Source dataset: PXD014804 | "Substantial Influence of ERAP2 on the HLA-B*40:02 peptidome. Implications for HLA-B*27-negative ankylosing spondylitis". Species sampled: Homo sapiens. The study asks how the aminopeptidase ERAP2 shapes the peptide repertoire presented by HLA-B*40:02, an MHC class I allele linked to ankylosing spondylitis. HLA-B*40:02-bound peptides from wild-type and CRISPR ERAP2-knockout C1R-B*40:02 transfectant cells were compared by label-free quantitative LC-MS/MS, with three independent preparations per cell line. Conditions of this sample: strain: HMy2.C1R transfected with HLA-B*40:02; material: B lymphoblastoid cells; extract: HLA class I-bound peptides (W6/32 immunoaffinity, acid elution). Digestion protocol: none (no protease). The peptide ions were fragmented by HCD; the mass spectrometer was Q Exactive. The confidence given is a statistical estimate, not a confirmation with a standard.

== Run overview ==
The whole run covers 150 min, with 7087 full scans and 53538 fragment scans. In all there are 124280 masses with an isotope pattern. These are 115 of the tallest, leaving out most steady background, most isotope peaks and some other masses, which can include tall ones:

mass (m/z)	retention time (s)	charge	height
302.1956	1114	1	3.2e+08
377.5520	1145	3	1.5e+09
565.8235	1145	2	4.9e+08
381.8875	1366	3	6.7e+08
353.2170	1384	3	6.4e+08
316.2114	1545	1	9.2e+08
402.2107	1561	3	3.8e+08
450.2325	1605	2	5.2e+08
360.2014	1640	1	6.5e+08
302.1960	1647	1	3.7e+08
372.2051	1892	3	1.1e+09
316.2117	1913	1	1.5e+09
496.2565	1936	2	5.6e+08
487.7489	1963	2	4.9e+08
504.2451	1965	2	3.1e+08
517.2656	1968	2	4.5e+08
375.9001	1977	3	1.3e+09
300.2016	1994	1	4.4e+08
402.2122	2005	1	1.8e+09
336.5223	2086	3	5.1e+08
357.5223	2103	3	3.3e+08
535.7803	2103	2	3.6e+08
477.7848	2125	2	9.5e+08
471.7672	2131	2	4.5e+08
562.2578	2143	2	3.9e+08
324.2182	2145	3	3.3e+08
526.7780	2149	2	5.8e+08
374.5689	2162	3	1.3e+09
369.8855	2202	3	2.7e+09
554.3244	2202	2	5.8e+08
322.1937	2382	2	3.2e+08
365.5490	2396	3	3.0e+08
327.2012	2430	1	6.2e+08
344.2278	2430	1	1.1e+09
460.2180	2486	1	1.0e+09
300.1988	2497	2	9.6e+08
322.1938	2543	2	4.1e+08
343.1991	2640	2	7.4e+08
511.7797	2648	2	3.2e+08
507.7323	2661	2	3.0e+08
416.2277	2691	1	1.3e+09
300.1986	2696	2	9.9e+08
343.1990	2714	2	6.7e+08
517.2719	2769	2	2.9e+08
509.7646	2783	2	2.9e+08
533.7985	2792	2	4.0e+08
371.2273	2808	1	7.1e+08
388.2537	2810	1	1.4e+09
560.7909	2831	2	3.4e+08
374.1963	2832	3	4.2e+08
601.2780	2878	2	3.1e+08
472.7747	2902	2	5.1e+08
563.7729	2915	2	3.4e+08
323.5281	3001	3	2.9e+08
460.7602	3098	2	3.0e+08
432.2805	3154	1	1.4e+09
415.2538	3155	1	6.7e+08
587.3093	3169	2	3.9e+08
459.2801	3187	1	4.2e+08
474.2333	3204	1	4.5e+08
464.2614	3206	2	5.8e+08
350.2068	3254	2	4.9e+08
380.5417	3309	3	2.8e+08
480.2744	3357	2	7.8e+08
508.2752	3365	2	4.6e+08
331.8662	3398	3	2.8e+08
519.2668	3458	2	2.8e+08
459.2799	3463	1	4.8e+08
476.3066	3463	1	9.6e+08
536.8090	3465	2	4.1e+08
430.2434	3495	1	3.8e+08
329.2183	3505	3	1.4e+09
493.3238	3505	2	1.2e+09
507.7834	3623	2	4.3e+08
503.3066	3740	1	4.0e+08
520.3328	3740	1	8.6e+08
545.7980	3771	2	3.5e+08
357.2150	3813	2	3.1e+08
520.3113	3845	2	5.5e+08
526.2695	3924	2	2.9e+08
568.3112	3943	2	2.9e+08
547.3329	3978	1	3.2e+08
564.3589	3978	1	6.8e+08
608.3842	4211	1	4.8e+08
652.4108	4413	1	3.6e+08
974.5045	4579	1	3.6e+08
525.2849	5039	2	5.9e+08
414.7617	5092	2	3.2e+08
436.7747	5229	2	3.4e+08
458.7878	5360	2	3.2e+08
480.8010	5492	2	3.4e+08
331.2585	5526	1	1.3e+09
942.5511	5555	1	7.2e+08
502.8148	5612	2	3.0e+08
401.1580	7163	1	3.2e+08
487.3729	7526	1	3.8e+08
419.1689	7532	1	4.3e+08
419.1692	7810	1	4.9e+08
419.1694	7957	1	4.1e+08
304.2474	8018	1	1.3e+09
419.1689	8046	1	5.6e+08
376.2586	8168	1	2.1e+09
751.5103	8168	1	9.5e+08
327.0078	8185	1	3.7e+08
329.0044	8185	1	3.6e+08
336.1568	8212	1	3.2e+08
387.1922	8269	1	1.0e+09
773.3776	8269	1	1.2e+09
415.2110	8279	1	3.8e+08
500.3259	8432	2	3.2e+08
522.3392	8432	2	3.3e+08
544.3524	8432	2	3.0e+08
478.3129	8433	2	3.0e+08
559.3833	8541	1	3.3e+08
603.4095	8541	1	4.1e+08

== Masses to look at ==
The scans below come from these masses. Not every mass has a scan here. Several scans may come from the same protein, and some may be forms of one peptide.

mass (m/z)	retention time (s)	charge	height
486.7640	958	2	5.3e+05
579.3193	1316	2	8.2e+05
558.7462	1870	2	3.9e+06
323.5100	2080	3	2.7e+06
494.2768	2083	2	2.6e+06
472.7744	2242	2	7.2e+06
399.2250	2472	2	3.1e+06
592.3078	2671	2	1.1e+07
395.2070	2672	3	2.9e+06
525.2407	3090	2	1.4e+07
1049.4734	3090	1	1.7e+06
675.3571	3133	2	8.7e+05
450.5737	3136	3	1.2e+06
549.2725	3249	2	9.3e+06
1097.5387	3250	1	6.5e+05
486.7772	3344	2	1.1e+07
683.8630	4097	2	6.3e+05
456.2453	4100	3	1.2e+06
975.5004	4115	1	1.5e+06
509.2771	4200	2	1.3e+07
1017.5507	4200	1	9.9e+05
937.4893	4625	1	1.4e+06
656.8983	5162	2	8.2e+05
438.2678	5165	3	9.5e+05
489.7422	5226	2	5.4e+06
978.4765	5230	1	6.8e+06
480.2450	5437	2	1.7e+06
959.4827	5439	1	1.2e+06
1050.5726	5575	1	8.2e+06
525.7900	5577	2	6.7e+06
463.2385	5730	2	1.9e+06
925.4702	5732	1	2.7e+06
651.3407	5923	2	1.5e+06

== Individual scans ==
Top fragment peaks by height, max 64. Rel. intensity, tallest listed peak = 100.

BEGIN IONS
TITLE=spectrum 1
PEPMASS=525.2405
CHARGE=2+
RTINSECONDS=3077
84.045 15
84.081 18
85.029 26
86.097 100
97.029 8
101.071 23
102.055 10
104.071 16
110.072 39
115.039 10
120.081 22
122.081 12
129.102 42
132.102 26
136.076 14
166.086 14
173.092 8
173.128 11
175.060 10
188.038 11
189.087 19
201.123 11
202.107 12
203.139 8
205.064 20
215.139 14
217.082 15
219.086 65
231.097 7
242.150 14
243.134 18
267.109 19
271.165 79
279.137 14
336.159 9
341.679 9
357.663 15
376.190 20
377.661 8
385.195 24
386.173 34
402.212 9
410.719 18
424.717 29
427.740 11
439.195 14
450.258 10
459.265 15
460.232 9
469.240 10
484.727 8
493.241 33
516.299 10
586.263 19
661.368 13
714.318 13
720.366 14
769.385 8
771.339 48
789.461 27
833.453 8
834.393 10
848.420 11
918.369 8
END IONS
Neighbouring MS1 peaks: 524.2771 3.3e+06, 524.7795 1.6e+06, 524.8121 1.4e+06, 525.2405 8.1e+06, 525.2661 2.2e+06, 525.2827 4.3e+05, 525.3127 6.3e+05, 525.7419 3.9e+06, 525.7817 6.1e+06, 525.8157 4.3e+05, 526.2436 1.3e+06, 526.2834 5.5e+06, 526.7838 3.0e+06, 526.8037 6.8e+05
Marked peaks: y1 = 132.102, y2 = 279.137, y3 = 336.159, b2 = 267.109, b4 = 439.195, b5 = 586.263, b6 = 714.318, b6²⁺ = 357.663, b7 = 771.339, b7²⁺ = 386.173, b8 = 918.369, y2-CH4SO = 215.139, b7-NH3²⁺ = 377.661, p-CH4SO²⁺ = 493.241, Imm-E-H2O = 84.045, Imm-L/I = 86.097, Imm-Q = 101.071, Imm-E = 102.055, Imm-H = 110.072, Imm-F = 120.081
Peptide call: HETAFQGM[Oxidation]L
Confidence in the match: near certain

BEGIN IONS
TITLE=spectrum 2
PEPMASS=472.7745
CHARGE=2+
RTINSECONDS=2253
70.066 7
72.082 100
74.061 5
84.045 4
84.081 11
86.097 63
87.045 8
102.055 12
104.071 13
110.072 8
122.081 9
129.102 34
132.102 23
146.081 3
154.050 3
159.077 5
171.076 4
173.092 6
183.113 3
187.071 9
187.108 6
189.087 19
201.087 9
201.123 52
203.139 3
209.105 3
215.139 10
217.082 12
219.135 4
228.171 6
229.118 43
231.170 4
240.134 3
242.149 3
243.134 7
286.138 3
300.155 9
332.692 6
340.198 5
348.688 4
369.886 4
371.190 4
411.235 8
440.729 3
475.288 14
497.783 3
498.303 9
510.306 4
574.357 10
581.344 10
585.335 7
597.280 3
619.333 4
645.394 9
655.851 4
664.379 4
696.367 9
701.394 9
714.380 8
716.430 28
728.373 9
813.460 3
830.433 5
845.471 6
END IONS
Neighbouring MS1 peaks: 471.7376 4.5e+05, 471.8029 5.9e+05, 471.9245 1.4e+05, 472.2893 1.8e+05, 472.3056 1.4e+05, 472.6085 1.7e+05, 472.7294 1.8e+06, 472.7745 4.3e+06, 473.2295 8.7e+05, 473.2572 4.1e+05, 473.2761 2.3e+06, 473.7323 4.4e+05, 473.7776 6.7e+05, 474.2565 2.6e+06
Marked peaks: y1 = 132.102, y2 = 219.135, y4 = 475.288, y5 = 574.357, y6 = 645.394, y7 = 716.430, y8 = 845.471, b2 = 229.118, b3 = 300.155, b4 = 371.190, a2 = 201.123, int EA-CO = 173.092, int EA = 201.087, int VK = 228.171, int AAV = 242.149, Imm-V = 72.082, Imm-E-H2O = 84.045, Imm-K-NH3 = 84.081, Imm-L/I = 86.097, Imm-E = 102.055
Peptide call: VEAAVKQSL
Confidence in the match: near certain

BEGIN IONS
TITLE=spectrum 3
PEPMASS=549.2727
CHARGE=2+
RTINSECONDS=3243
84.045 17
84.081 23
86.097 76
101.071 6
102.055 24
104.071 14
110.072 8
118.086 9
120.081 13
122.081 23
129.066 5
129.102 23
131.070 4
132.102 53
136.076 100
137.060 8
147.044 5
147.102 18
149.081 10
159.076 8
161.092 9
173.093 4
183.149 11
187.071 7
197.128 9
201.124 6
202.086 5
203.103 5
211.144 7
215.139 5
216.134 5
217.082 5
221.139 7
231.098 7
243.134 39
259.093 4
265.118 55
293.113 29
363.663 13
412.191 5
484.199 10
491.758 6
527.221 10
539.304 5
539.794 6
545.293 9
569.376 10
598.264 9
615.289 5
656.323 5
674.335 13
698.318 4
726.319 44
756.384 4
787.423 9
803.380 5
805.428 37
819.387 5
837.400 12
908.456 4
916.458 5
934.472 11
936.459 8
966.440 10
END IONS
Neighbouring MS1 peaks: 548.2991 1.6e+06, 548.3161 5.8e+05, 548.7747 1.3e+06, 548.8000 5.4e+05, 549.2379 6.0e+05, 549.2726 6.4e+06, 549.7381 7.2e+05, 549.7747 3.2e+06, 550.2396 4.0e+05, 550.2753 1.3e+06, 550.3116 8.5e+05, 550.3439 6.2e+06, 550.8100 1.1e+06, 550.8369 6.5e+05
Marked peaks: y1 = 132.102, y7 = 805.428, y8 = 934.472, b2 = 293.113, b7 = 837.400, b8 = 966.440, y2-H2O = 243.134, y7-H2O = 787.423, y8-H2O = 916.458, b7-H2O = 819.387, a2 = 265.118, int SL = 201.124, int SK = 216.134, int ES = 217.082, int EE-CO = 231.098, int EE = 259.093, Imm-E-H2O = 84.045, Imm-K-NH3 = 84.081, Imm-L/I = 86.097, Imm-E = 102.055, Imm-Y = 136.076
Peptide call: YESKSLEEL
Confidence in the match: near certain

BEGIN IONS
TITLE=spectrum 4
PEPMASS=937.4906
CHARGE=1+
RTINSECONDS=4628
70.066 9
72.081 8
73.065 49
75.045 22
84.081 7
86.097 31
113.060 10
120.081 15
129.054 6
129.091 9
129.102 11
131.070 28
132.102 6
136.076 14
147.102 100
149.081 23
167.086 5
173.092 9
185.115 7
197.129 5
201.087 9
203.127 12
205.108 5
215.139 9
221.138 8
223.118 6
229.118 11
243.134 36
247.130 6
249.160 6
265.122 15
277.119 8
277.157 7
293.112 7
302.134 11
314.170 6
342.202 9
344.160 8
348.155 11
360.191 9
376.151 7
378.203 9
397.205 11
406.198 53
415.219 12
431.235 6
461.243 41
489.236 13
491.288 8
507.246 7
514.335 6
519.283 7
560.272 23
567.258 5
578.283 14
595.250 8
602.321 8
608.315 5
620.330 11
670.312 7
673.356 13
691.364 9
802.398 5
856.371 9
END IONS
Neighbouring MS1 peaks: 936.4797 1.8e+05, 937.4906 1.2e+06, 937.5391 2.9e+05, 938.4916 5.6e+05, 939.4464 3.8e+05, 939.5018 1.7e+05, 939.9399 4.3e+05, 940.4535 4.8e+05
Marked peaks: y2 = 247.130, b2 = 243.134, b3 = 406.198, b4 = 519.283, b5 = 620.330, b6 = 691.364, y2-H2O = 229.118, b5-H2O = 602.321, b6-H2O = 673.356, b7-H2O = 802.398, a2 = 215.139, a3 = 378.203, a4 = 491.288, int TAE = 302.134, int LTAE = 415.219, int EYLT = 507.246, Imm-V = 72.081, Imm-L/I = 86.097, Imm-Y = 136.076
Peptide call: LEYLTAEV
Confidence in the match: very likely

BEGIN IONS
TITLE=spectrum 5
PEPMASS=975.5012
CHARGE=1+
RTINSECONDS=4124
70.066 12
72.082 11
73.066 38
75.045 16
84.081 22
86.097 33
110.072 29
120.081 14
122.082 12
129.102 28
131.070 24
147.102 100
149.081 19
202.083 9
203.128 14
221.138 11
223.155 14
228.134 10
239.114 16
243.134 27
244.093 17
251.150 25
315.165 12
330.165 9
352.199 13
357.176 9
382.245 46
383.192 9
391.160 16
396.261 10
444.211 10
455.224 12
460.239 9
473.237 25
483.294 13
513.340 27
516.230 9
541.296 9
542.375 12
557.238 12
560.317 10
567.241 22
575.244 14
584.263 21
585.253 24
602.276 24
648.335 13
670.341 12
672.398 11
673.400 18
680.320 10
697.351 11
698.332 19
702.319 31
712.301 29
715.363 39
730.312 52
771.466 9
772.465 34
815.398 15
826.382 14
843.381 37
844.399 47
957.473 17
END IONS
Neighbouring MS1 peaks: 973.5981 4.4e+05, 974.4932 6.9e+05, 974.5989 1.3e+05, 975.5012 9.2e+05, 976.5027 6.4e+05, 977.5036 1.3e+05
Marked peaks: b4 = 473.237, b5 = 602.276, b6 = 715.363, b7 = 844.399, y2-H2O = 243.134, b4-H2O = 455.224, b5-H2O = 584.263, b5-NH3 = 585.253, b6-H2O = 697.351, b6-NH3 = 698.332, b7-H2O = 826.382, p-H2O = 957.473, Imm-K-NH3 = 84.081, Imm-L/I = 86.097
Peptide call: KNETEIEL
Confidence in the match: very likely

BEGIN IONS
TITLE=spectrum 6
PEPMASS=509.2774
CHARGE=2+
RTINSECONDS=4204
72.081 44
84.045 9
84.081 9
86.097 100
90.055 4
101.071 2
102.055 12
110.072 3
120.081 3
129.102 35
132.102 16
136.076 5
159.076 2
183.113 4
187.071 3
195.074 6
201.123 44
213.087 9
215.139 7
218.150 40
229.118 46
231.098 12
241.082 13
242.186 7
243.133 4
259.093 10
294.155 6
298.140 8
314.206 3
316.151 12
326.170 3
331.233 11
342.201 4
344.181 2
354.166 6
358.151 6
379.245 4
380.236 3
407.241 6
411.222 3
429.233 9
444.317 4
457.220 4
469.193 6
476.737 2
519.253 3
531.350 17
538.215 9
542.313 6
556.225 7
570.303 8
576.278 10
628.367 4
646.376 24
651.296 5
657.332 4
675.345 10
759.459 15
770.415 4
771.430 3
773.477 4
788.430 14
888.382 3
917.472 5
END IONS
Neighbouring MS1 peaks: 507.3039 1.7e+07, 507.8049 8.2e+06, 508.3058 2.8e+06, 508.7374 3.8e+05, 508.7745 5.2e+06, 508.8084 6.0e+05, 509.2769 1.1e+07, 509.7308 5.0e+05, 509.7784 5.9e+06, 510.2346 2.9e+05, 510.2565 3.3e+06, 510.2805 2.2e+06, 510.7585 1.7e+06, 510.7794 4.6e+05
Marked peaks: y1 = 90.055, y2 = 218.150, y3 = 331.233, y4 = 444.317, y5 = 531.350, y6 = 646.376, y7 = 759.459, y7²⁺ = 380.236, b2 = 259.093, y2-NH3 = 201.123, y3-NH3 = 314.206, y6-H2O = 628.367, b2-H2O = 241.082, b3-H2O = 354.166, b4-H2O = 469.193, b5-H2O = 556.225, a1 = 102.055, a2 = 231.098, a3 = 344.181, int EL-CO = 215.139, int LD = 229.118, int IK = 242.186, int EL = 243.133, int LDS-H2O = 298.140, int LDS = 316.151, int LDSL = 429.233, Imm-E-H2O = 84.045, Imm-K-NH3 = 84.081, Imm-L/I = 86.097
Peptide call: EELDSLIKA
Confidence in the match: near certain

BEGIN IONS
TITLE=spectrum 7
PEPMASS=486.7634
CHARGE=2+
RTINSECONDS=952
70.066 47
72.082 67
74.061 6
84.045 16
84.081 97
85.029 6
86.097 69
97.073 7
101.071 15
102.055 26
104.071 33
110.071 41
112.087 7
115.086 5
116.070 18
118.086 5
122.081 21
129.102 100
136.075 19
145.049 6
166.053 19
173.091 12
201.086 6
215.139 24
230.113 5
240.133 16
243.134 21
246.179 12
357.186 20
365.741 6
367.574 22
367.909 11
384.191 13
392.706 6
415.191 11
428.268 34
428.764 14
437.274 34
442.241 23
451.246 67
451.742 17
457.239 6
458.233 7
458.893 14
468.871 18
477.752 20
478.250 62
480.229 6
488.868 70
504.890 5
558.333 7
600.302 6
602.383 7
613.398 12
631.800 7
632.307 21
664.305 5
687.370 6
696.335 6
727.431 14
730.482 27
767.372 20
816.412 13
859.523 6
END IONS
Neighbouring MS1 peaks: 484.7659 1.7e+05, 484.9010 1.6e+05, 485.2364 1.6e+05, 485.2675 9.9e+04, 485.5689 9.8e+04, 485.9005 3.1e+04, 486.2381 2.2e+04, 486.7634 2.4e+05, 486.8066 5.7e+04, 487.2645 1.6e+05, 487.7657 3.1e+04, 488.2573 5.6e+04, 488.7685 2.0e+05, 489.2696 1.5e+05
Marked peaks: none
Peptide call: unknown

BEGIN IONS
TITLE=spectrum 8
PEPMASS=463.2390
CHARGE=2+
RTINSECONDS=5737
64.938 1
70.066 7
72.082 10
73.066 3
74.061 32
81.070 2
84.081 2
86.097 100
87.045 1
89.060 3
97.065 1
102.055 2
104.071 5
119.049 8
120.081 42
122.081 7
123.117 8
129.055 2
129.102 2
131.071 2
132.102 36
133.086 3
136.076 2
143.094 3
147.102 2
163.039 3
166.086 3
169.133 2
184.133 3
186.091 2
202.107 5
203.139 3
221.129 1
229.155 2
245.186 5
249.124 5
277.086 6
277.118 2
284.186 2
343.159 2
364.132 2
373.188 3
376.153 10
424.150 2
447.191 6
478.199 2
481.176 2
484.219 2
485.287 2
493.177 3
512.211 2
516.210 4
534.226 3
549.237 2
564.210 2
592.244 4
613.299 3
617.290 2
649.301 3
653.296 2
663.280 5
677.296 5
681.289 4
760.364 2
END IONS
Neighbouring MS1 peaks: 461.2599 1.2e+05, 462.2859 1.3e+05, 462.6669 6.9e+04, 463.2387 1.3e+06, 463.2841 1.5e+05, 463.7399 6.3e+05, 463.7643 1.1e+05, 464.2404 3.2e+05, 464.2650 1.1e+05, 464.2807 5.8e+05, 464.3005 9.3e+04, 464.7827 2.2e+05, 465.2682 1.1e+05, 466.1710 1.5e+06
Marked peaks: y1 = 132.102, y2 = 245.186, b2 = 277.086, b3 = 376.153, b4 = 447.191, b5 = 534.226, b6 = 681.289, b5-H2O = 516.210, b6-CH4SO = 617.290, b6-H2O = 663.280, a6 = 653.296, Imm-V = 72.082, Imm-L/I = 86.097, Imm-E = 102.055, Imm-F = 120.081
Peptide call: M[Oxidation]EVASFLL
Confidence in the match: near certain

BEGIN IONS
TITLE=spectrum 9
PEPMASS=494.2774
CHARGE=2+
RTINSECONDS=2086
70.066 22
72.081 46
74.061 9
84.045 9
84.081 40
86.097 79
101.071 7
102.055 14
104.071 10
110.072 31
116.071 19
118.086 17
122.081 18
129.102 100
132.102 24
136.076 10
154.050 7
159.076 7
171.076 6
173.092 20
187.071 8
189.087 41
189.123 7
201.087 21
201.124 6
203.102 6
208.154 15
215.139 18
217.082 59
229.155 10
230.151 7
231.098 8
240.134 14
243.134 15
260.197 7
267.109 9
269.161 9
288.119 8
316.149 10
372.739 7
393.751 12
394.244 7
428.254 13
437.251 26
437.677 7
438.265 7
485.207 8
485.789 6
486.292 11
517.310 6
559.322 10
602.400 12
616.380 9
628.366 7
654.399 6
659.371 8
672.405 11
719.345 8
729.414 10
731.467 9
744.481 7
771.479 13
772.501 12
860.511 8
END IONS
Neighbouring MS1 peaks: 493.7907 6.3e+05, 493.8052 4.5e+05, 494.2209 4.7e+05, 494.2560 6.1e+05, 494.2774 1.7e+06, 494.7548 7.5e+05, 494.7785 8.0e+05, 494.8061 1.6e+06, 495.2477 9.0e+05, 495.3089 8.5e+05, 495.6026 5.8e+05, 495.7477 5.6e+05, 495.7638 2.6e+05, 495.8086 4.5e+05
Marked peaks: y1 = 118.086, y2 = 189.123, y5 = 559.322, y6 = 672.405, y7 = 771.479, b2 = 217.082, b3 = 316.149, a2 = 189.087, Imm-V = 72.081, Imm-E-H2O = 84.045, Imm-K-NH3 = 84.081, Imm-L/I = 86.097, Imm-Q = 101.071, Imm-E = 102.055
Peptide call: SEVLKQNAV
Confidence in the match: near certain

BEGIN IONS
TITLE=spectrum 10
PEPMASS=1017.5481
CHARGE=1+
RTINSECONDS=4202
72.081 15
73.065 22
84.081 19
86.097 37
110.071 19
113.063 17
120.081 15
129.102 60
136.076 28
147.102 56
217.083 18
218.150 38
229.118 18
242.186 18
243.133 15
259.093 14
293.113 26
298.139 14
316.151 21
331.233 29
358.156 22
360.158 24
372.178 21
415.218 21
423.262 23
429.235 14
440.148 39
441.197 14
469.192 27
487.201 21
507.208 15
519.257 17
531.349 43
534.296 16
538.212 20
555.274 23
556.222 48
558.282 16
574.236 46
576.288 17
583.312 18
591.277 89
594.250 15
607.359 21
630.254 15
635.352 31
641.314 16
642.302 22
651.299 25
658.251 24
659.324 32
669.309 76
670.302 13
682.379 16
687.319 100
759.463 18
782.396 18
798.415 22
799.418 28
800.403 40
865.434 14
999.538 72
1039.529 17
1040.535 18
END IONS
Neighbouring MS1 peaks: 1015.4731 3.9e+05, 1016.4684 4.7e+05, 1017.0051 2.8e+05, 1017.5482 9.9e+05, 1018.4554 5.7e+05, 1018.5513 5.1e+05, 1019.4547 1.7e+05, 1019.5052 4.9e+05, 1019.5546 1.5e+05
Same neutral mass as scan 6, at another charge and at about the same time. Shared peaks include that scan's b2, y2, y3, y5 and y7.
Marked peaks: y2 = 218.150, y3 = 331.233, y5 = 531.349, y7 = 759.463, b2 = 259.093, b3 = 372.178, b4 = 487.201, b5 = 574.236, b6 = 687.319, b7 = 800.403, b4-H2O = 469.192, b5-H2O = 556.222, b6-H2O = 669.309, b7-H2O = 782.396, a6 = 659.324, p-H2O = 999.538, int LDS-H2O = 298.139, int LDS = 316.151, int LDSL = 429.235, Imm-K-NH3 = 84.081, Imm-L/I = 86.097
Peptide call: EELDSLIKA
Confidence in the match: near certain

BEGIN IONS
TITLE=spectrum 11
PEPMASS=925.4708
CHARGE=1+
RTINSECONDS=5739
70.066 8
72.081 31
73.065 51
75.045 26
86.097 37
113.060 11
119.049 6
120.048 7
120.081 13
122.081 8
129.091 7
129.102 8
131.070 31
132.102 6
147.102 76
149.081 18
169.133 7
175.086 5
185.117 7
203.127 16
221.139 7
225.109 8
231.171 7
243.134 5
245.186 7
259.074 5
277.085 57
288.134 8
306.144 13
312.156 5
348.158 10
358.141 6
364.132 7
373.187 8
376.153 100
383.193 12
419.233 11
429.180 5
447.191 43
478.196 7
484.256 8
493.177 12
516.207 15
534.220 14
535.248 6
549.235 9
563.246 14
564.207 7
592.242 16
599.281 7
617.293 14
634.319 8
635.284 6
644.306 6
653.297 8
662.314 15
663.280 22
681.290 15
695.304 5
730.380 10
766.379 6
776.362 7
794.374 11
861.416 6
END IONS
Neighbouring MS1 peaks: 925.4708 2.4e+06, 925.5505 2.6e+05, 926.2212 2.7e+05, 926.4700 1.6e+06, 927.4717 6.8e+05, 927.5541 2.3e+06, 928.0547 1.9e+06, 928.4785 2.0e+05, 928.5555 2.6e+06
Same neutral mass as scan 8, in a different charge state and at about the same time. Recurring here: that scan's b2, b3, b4, b5, b6, y1 and y2.
Marked peaks: y1 = 132.102, y2 = 245.186, b2 = 277.085, b3 = 376.153, b4 = 447.191, b5 = 534.220, b6 = 681.290, b7 = 794.374, b3-CH4SO = 312.156, b4-CH4SO = 383.193, b4-H2O = 429.180, b5-H2O = 516.207, b6-CH4SO = 617.293, b6-H2O = 663.280, b7-CH4SO = 730.380, b7-H2O = 776.362, a1 = 120.048, a3 = 348.158, a6 = 653.297, a7 = 766.379, int ASF-H2O = 288.134, int ASF = 306.144, Imm-V = 72.081, Imm-L/I = 86.097, Imm-F = 120.081
Peptide call: M[Oxidation]EVASFLL
Confidence in the match: near certain

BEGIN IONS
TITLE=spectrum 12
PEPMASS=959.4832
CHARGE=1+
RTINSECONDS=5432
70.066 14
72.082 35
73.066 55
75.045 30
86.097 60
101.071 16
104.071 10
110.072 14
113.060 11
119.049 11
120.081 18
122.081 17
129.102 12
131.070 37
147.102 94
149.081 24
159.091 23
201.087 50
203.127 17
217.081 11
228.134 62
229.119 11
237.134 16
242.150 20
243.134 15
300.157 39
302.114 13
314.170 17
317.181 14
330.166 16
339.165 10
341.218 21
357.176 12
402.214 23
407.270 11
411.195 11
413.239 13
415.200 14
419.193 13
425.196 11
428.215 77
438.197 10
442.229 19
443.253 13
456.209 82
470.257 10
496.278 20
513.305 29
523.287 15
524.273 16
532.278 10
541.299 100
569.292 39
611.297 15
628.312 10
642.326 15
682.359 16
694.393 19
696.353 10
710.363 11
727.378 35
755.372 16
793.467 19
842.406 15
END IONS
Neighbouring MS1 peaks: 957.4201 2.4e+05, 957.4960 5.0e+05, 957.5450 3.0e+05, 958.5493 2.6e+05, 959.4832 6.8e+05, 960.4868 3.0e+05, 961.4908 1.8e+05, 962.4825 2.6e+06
Marked peaks: y3 = 419.193, y4 = 532.278, b2 = 201.087, b3 = 300.157, b4 = 428.215, b5 = 541.299, b6 = 727.378, b7 = 842.406, y5-H2O = 642.326, b5-H2O = 523.287, b5-NH3 = 524.273, a5 = 513.305, int EVQ-H2O = 339.165, int VQL = 341.218, int EVQ = 357.176, int LWD = 415.200, Imm-V = 72.082, Imm-L/I = 86.097, Imm-Q = 101.071, Imm-W = 159.091
Peptide call: AEVQLWDV
Confidence in the match: near certain

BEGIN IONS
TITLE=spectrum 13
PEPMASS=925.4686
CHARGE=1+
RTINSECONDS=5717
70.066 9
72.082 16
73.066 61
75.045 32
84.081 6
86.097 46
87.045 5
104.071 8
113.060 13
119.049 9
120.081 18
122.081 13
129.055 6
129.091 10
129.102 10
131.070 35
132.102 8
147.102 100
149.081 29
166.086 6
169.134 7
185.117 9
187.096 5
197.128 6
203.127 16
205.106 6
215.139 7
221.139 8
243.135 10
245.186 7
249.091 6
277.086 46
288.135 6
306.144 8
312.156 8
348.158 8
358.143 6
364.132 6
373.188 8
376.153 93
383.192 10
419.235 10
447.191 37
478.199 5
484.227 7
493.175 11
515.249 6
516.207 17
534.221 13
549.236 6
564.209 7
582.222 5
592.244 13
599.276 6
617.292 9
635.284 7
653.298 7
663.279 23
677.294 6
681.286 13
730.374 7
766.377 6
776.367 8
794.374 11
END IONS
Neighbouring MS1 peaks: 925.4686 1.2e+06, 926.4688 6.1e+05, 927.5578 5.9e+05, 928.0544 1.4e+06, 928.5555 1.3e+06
Same neutral mass as scan 8, in a different charge state and at about the same time. Recurring here: that scan's b2, b3, b4, b5, b6, y1 and y2.
Marked peaks: y1 = 132.102, y2 = 245.186, b2 = 277.086, b3 = 376.153, b4 = 447.191, b5 = 534.221, b6 = 681.286, b7 = 794.374, b3-CH4SO = 312.156, b4-CH4SO = 383.192, b5-H2O = 516.207, b6-CH4SO = 617.292, b6-H2O = 663.279, b7-CH4SO = 730.374, b7-H2O = 776.367, a2 = 249.091, a3 = 348.158, a6 = 653.298, a7 = 766.377, int ASF-H2O = 288.135, int ASF = 306.144, Imm-V = 72.082, Imm-L/I = 86.097, Imm-F = 120.081
Peptide call: M[Oxidation]EVASFLL
Confidence in the match: near certain

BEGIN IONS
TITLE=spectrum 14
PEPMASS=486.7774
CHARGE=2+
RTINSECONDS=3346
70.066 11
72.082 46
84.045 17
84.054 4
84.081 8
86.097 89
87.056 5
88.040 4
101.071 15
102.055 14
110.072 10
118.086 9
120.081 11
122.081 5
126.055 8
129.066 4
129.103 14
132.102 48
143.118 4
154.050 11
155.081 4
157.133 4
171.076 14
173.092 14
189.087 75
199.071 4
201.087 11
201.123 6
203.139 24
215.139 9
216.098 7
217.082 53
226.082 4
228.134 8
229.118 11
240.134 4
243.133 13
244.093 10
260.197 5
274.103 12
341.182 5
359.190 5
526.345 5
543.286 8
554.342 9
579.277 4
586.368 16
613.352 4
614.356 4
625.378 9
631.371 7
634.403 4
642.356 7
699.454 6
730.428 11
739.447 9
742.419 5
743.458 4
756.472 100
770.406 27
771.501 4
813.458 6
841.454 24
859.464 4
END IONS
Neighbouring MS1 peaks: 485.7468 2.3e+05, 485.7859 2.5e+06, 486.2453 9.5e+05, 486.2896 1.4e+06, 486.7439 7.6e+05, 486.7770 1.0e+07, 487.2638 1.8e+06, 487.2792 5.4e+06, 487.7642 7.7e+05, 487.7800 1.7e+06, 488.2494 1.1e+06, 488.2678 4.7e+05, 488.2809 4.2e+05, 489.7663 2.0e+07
Marked peaks: y1 = 132.102, y2 = 203.139, y5 = 586.368, y6 = 699.454, y7 = 756.472, b2 = 217.082, b3 = 274.103, b5 = 543.286, b6 = 642.356, b8 = 841.454, y7-NH3 = 739.447, b2-H2O = 199.071, a2 = 189.087, a8 = 813.458, int VQ = 228.134, Imm-V = 72.082, Imm-E-H2O = 84.045, Imm-L/I = 86.097, Imm-Q = 101.071, Imm-E = 102.055
Peptide call: SEGIRVQAL
Confidence in the match: near certain

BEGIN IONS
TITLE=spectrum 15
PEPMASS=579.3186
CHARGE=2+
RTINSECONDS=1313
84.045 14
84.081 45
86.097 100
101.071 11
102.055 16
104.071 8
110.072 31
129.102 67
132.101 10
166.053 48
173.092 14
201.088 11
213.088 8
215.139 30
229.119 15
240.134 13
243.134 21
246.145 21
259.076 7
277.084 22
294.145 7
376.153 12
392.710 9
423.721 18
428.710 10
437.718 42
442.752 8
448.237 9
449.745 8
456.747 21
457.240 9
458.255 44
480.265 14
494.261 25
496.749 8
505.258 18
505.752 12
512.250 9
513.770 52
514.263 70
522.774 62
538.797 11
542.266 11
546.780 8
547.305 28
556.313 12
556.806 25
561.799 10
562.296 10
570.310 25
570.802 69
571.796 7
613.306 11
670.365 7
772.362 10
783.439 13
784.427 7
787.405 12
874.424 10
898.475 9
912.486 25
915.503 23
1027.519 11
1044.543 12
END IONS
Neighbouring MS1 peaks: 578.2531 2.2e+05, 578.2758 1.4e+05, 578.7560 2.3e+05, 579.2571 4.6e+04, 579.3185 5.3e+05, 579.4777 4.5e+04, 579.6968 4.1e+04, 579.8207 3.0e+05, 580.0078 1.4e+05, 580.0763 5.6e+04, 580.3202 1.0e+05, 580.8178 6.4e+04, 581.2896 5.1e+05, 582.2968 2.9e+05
Marked peaks: y1 = 132.101, y2 = 246.145, y6 = 787.405, y7 = 915.503, y7²⁺ = 458.255, y8 = 1044.543, y8²⁺ = 522.774, b2 = 243.134, b6 = 783.439, b7 = 912.486, b7²⁺ = 456.747, b8²⁺ = 513.770, y2-NH3 = 229.119, y7-NH3 = 898.475, y7-NH3²⁺ = 449.745, y8-NH3 = 1027.519, y8-NH3²⁺ = 514.263, b7-NH3²⁺ = 448.237, b8-NH3²⁺ = 505.258, a2 = 215.139, p-H2O²⁺ = 570.310, p-NH3²⁺ = 570.802, int RQQE = 542.266, Imm-E-H2O = 84.045, Imm-K-NH3 = 84.081, Imm-L/I = 86.097, Imm-Q = 101.071, Imm-E = 102.055
Peptide call: IEKRQQENL
Confidence in the match: near certain

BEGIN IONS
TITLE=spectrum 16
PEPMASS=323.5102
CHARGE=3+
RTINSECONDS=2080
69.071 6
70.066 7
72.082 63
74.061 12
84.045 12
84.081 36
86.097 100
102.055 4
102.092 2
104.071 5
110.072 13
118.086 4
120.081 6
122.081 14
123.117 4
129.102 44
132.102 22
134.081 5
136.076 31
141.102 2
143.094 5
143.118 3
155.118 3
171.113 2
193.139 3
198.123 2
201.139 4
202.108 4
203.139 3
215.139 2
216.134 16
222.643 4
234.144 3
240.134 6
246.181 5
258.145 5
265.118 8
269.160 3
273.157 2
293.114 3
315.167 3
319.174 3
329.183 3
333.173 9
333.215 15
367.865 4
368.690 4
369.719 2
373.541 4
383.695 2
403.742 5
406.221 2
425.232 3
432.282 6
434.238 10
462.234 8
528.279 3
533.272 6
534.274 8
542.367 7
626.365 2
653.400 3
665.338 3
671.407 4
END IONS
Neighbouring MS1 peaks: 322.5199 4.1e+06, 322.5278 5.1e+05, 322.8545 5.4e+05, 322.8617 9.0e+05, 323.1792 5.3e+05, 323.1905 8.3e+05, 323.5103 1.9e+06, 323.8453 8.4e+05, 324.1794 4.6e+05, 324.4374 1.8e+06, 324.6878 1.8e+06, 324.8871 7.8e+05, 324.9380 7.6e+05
Marked peaks: y1 = 132.102, y2 = 203.139, y6²⁺ = 369.719, y7²⁺ = 434.238, b5²⁺ = 315.167, b6²⁺ = 383.695, y7-H2O²⁺ = 425.232, a1 = 74.061, int ERLE = 528.279, Imm-E-H2O = 84.045, Imm-L/I = 86.097, Imm-E = 102.055, Imm-H = 110.072
Peptide call: TERLEHAL
Confidence in the match: very likely

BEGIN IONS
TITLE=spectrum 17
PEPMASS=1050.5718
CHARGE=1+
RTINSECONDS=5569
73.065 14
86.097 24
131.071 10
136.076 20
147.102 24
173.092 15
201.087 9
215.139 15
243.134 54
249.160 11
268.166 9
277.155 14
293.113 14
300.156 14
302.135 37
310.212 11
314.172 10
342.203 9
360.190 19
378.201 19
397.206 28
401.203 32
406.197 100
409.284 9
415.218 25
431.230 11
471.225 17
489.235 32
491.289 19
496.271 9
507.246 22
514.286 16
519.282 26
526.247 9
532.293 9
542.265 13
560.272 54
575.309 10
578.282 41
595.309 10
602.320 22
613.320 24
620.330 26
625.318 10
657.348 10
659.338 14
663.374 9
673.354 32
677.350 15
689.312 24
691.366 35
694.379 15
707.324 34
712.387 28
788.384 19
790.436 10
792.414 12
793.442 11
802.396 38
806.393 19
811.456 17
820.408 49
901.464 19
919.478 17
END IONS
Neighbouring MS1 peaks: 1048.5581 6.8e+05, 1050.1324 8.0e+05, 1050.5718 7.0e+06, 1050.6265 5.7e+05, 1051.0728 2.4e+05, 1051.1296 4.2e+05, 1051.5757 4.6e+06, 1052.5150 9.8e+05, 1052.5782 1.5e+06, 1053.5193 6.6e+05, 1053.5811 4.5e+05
Relative to scan 4, the neutral mass is about 113.08 Da heavier. The peaks in common include scan 4's b2, b3, b4, b5 and b6.
Marked peaks: y5 = 532.293, b2 = 243.134, b3 = 406.197, b4 = 519.282, b5 = 620.330, b6 = 691.366, b7 = 820.408, b8 = 919.478, y3-H2O = 342.203, y5-H2O = 514.286, y7-H2O = 790.436, b5-H2O = 602.320, b6-H2O = 673.354, b7-H2O = 802.396, b8-H2O = 901.464, a2 = 215.139, a3 = 378.201, a4 = 491.289, a6 = 663.374, a7 = 792.414, int AEV = 300.156, int TAE = 302.135, int TAEV = 401.203, int LTAE = 415.218, int EYLT = 507.246, Imm-L/I = 86.097, Imm-Y = 136.076
Peptide call: LEYLTAEVL
Confidence in the match: near certain

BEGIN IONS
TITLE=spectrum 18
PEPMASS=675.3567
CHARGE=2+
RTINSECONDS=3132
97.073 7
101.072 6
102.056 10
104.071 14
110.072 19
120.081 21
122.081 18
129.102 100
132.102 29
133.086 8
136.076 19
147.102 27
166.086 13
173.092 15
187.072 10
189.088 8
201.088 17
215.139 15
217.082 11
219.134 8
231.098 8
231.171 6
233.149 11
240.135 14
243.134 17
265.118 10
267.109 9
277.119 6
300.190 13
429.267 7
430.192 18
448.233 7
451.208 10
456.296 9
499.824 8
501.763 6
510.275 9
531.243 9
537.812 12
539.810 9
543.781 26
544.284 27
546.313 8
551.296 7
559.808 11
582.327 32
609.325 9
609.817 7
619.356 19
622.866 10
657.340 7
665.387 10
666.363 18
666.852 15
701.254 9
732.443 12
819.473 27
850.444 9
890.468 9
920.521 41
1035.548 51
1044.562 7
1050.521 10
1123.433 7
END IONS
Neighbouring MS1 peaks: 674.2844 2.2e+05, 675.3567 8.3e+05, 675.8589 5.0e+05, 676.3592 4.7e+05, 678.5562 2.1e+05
Marked peaks: y1 = 132.102, y3 = 300.190, y4 = 456.296, y5 = 619.356, y6 = 732.443, y7 = 819.473, y8 = 920.521, y9 = 1035.548, y10²⁺ = 582.327, b2 = 187.072, b4 = 430.192, b5 = 531.243, b9 = 1050.521, b11²⁺ = 609.817, p-NH3²⁺ = 666.852, Imm-E = 102.056, Imm-Y = 136.076
Peptide call: GEKDTSLYRPAL
Confidence in the match: near certain

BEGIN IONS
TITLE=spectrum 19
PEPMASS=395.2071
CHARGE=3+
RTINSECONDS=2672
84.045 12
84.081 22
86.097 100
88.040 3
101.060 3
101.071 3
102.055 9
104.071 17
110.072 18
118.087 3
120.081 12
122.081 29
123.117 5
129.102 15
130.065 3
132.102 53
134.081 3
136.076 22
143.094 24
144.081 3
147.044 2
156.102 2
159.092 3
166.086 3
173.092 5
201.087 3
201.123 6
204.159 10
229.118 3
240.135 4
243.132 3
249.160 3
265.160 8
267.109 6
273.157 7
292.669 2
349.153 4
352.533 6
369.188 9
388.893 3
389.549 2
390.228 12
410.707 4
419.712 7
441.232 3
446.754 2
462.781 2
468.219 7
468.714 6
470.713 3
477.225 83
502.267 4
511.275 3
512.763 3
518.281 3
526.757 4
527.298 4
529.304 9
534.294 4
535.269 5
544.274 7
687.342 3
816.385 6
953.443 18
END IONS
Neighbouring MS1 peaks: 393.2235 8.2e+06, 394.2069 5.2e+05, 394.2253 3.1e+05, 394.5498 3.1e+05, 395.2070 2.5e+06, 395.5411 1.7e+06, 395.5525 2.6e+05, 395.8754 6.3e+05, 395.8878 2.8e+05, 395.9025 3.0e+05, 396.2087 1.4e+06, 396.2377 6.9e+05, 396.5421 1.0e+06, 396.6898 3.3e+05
Marked peaks: y1 = 132.102, b2 = 267.109, b6²⁺ = 369.188, b7²⁺ = 419.712, b8 = 953.443, b8²⁺ = 477.225, b9²⁺ = 526.757, b7-H2O²⁺ = 410.707, b8-H2O²⁺ = 468.219, b8-NH3²⁺ = 468.714, int SL = 201.123, Imm-E-H2O = 84.045, Imm-L/I = 86.097, Imm-D = 88.040, Imm-E = 102.055, Imm-H = 110.072
Peptide call: HERSLNTDVL
Confidence in the match: near certain

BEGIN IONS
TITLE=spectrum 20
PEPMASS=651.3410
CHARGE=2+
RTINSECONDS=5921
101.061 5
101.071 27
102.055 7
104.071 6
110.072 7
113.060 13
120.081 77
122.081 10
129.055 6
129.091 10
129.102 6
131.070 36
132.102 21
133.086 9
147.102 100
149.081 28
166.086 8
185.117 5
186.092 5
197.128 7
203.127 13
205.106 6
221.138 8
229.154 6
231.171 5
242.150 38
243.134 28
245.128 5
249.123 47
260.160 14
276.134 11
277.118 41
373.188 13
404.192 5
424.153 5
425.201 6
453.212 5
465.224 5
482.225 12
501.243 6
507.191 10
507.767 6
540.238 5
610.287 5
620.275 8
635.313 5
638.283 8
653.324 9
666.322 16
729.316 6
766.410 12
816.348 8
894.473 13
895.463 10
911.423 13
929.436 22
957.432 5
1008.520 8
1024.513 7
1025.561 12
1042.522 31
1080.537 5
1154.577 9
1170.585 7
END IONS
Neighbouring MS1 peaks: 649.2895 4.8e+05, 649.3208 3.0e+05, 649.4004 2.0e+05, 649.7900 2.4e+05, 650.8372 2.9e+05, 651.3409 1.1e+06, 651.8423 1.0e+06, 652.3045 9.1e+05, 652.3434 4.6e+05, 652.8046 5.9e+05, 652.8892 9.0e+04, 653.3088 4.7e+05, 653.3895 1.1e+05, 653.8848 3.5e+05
Marked peaks: y1 = 132.102, y2 = 260.160, y9 = 1025.561, b2 = 277.118, b6 = 729.316, b7 = 816.348, b8 = 929.436, b8²⁺ = 465.224, b9 = 1042.522, b10 = 1170.585, y2-H2O = 242.150, y2-NH3 = 243.134, b8-H2O = 911.423, b9-H2O = 1024.513, a2 = 249.123, int SDLH = 453.212, Imm-Q = 101.071, Imm-E = 102.055, Imm-H = 110.072, Imm-F = 120.081
Peptide call: FESDLHSLLQL
Confidence in the match: near certain

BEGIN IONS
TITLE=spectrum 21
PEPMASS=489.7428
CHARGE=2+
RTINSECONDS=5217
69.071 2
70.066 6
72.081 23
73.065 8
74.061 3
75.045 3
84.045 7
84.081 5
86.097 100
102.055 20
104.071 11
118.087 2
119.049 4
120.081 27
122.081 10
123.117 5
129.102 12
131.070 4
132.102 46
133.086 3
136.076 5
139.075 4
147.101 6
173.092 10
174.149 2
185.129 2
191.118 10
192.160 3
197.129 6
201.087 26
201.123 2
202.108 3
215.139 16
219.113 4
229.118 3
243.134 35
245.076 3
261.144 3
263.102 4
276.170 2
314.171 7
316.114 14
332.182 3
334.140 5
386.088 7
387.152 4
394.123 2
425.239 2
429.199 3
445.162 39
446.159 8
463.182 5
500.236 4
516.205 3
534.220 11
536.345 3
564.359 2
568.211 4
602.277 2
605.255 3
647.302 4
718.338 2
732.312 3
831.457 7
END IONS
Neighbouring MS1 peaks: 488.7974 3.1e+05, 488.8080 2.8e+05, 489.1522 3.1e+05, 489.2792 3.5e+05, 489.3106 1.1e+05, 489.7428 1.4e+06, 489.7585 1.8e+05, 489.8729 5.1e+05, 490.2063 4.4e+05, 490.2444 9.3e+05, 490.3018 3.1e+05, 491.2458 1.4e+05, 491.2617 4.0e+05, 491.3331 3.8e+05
Marked peaks: y1 = 132.102, y2 = 261.144, y3 = 332.182, b2 = 219.113, b3 = 334.140, b4 = 463.182, b5 = 534.220, b6 = 647.302, b7 = 718.338, y2-H2O = 243.134, y3-H2O = 314.171, b5-H2O = 516.205, a2 = 191.118, int EA-CO = 173.092, int AI = 185.129, int EA = 201.087, int DE = 245.076, int FD = 263.102, int DEA = 316.114, int DEAI = 429.199, Imm-E-H2O = 84.045, Imm-L/I = 86.097, Imm-E = 102.055, Imm-F = 120.081
Peptide call: AFDEAIAEL
Confidence in the match: very likely

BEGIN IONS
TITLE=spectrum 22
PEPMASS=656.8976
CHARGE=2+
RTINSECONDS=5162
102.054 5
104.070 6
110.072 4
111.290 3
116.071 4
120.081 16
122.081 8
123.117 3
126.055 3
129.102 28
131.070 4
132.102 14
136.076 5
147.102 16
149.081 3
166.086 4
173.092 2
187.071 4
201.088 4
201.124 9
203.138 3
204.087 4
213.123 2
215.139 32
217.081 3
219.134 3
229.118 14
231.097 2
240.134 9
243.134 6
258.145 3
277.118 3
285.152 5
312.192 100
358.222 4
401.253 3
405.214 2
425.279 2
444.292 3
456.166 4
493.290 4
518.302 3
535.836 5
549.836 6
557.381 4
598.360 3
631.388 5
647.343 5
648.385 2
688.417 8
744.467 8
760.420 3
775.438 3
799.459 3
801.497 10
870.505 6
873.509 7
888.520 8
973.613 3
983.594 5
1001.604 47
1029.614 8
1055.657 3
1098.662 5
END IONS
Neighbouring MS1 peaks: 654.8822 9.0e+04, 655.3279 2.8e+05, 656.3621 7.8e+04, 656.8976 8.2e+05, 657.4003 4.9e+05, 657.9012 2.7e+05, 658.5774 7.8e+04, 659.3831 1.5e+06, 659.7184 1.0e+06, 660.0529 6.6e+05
Marked peaks: y2 = 215.139, y3 = 312.192, y4 = 425.279, y9 = 1055.657, b2 = 258.145, b3 = 405.214, b4 = 518.302, b5 = 647.343, b6 = 775.438, b7 = 888.520, b8 = 1001.604, b9 = 1098.662, b9²⁺ = 549.836, b10²⁺ = 598.360, b2-H2O = 240.134, b7-H2O = 870.505, b8-H2O = 983.594, a8 = 973.613, p-NH3²⁺ = 648.385, int LE = 243.134, int EF = 277.118, Imm-E = 102.054, Imm-F = 120.081
Peptide call: KEFLEKLLPPV
Confidence in the match: near certain

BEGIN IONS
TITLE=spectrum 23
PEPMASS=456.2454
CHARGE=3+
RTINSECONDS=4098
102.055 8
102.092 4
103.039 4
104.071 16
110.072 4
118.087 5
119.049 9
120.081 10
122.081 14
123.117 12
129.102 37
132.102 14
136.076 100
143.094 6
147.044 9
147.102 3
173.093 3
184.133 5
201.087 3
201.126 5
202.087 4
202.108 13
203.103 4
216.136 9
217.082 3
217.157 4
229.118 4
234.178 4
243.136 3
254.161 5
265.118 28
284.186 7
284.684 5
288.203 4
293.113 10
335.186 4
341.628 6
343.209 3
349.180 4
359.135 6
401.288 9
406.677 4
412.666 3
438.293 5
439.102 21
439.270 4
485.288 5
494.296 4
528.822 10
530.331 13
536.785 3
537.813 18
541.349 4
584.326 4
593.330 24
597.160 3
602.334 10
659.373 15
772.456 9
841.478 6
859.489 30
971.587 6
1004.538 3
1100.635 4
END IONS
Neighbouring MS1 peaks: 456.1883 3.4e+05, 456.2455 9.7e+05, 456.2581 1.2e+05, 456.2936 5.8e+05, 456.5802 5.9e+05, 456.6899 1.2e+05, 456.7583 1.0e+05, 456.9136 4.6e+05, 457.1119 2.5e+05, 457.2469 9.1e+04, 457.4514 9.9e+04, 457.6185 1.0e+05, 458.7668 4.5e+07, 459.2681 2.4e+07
Marked peaks: y1 = 132.102, y2 = 288.203, y3 = 401.288, y4 = 530.331, y5 = 659.373, y6 = 772.456, y7 = 859.489, y8²⁺ = 494.296, y9²⁺ = 537.813, y10²⁺ = 602.334, b2 = 293.113, y7-H2O = 841.478, y8-H2O²⁺ = 485.288, y10-H2O²⁺ = 593.330, a2 = 265.118, int SK = 216.136, int ES = 217.082, int LE = 243.136, Imm-E = 102.055, Imm-Y = 136.076
Peptide call: YESKSLEELRL
Confidence in the match: near certain

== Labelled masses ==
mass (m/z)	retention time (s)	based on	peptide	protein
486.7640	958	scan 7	unknown	-
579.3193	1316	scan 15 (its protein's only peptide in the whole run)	IEKRQQENL	ADCY7 (rests on one peptide)
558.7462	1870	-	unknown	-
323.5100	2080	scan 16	TERLEHAL	LRBA
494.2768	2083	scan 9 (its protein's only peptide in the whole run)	SEVLKQNAV	MTRR (rests on one peptide)
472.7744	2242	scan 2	VEAAVKQSL	DHX38
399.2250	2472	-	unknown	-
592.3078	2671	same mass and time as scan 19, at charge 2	HERSLNTDVL	DHX38
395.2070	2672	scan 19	HERSLNTDVL	DHX38
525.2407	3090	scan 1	HETAFQGM[Oxidation]L	MCL1
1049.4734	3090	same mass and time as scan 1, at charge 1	HETAFQGM[Oxidation]L	MCL1
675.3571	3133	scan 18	GEKDTSLYRPAL	PSMD2
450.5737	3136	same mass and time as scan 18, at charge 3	GEKDTSLYRPAL	PSMD2
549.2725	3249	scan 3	YESKSLEEL	NUP98
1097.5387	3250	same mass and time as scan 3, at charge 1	YESKSLEEL	NUP98
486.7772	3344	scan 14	SEGIRVQAL	LRBA
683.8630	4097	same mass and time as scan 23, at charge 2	YESKSLEELRL	NUP98
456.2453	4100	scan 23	YESKSLEELRL	NUP98
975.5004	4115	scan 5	KNETEIEL	-
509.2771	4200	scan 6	EELDSLIKA	H2AZ1 (or a close relative)
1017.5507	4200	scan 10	EELDSLIKA	H2AZ1 (or a close relative)
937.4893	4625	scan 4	LEYLTAEV	H2AZ1 (or a close relative)
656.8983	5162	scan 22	KEFLEKLLPPV	LYPLA2
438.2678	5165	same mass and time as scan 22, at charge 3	KEFLEKLLPPV	LYPLA2
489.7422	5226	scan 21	AFDEAIAEL	YWHAZ (or a close relative)
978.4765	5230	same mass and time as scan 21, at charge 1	AFDEAIAEL	YWHAZ (or a close relative)
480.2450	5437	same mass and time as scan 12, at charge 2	AEVQLWDV	CDC20
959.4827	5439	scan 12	AEVQLWDV	CDC20
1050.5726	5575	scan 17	LEYLTAEVL	H2AZ1 (or a close relative)
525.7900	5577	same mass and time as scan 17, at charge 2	LEYLTAEVL	H2AZ1 (or a close relative)
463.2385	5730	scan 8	M[Oxidation]EVASFLL	CDC20
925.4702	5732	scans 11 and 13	M[Oxidation]EVASFLL	CDC20
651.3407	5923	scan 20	FESDLHSLLQL	CDC20

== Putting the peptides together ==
- Scans 2 and 19: 2 peptides of Pre-mRNA-splicing factor ATP-dependent RNA helicase PRP16 (DHX38, Q92620). These scans cover residues 655-664 and 724-732 of its 1227 residues.
- Scans 3 and 23: 2 peptides of Nuclear pore complex protein Nup98-Nup96 (NUP98, P52948). These scans cover residues 195-205 of its 1817 residues.
- Scans 4, 6, 10 and 17: 3 peptides of Histone H2A.Z (H2AZ1, P0C0S5). These scans cover residues 59-67 and 95-103 of its 128 residues. Each could also come from a close relative.
- Scans 8, 11, 12, 13 and 20: 3 peptides of Cell division cycle protein 20 homolog (CDC20, Q12834). These scans cover residues 6-16, 88-95 and 248-255 of its 499 residues.
- Scans 14 and 16: 2 peptides of Lipopolysaccharide-responsive and beige-like anchor protein (LRBA, P50851). These scans cover residues 732-740 and 1797-1804 of its 2863 residues.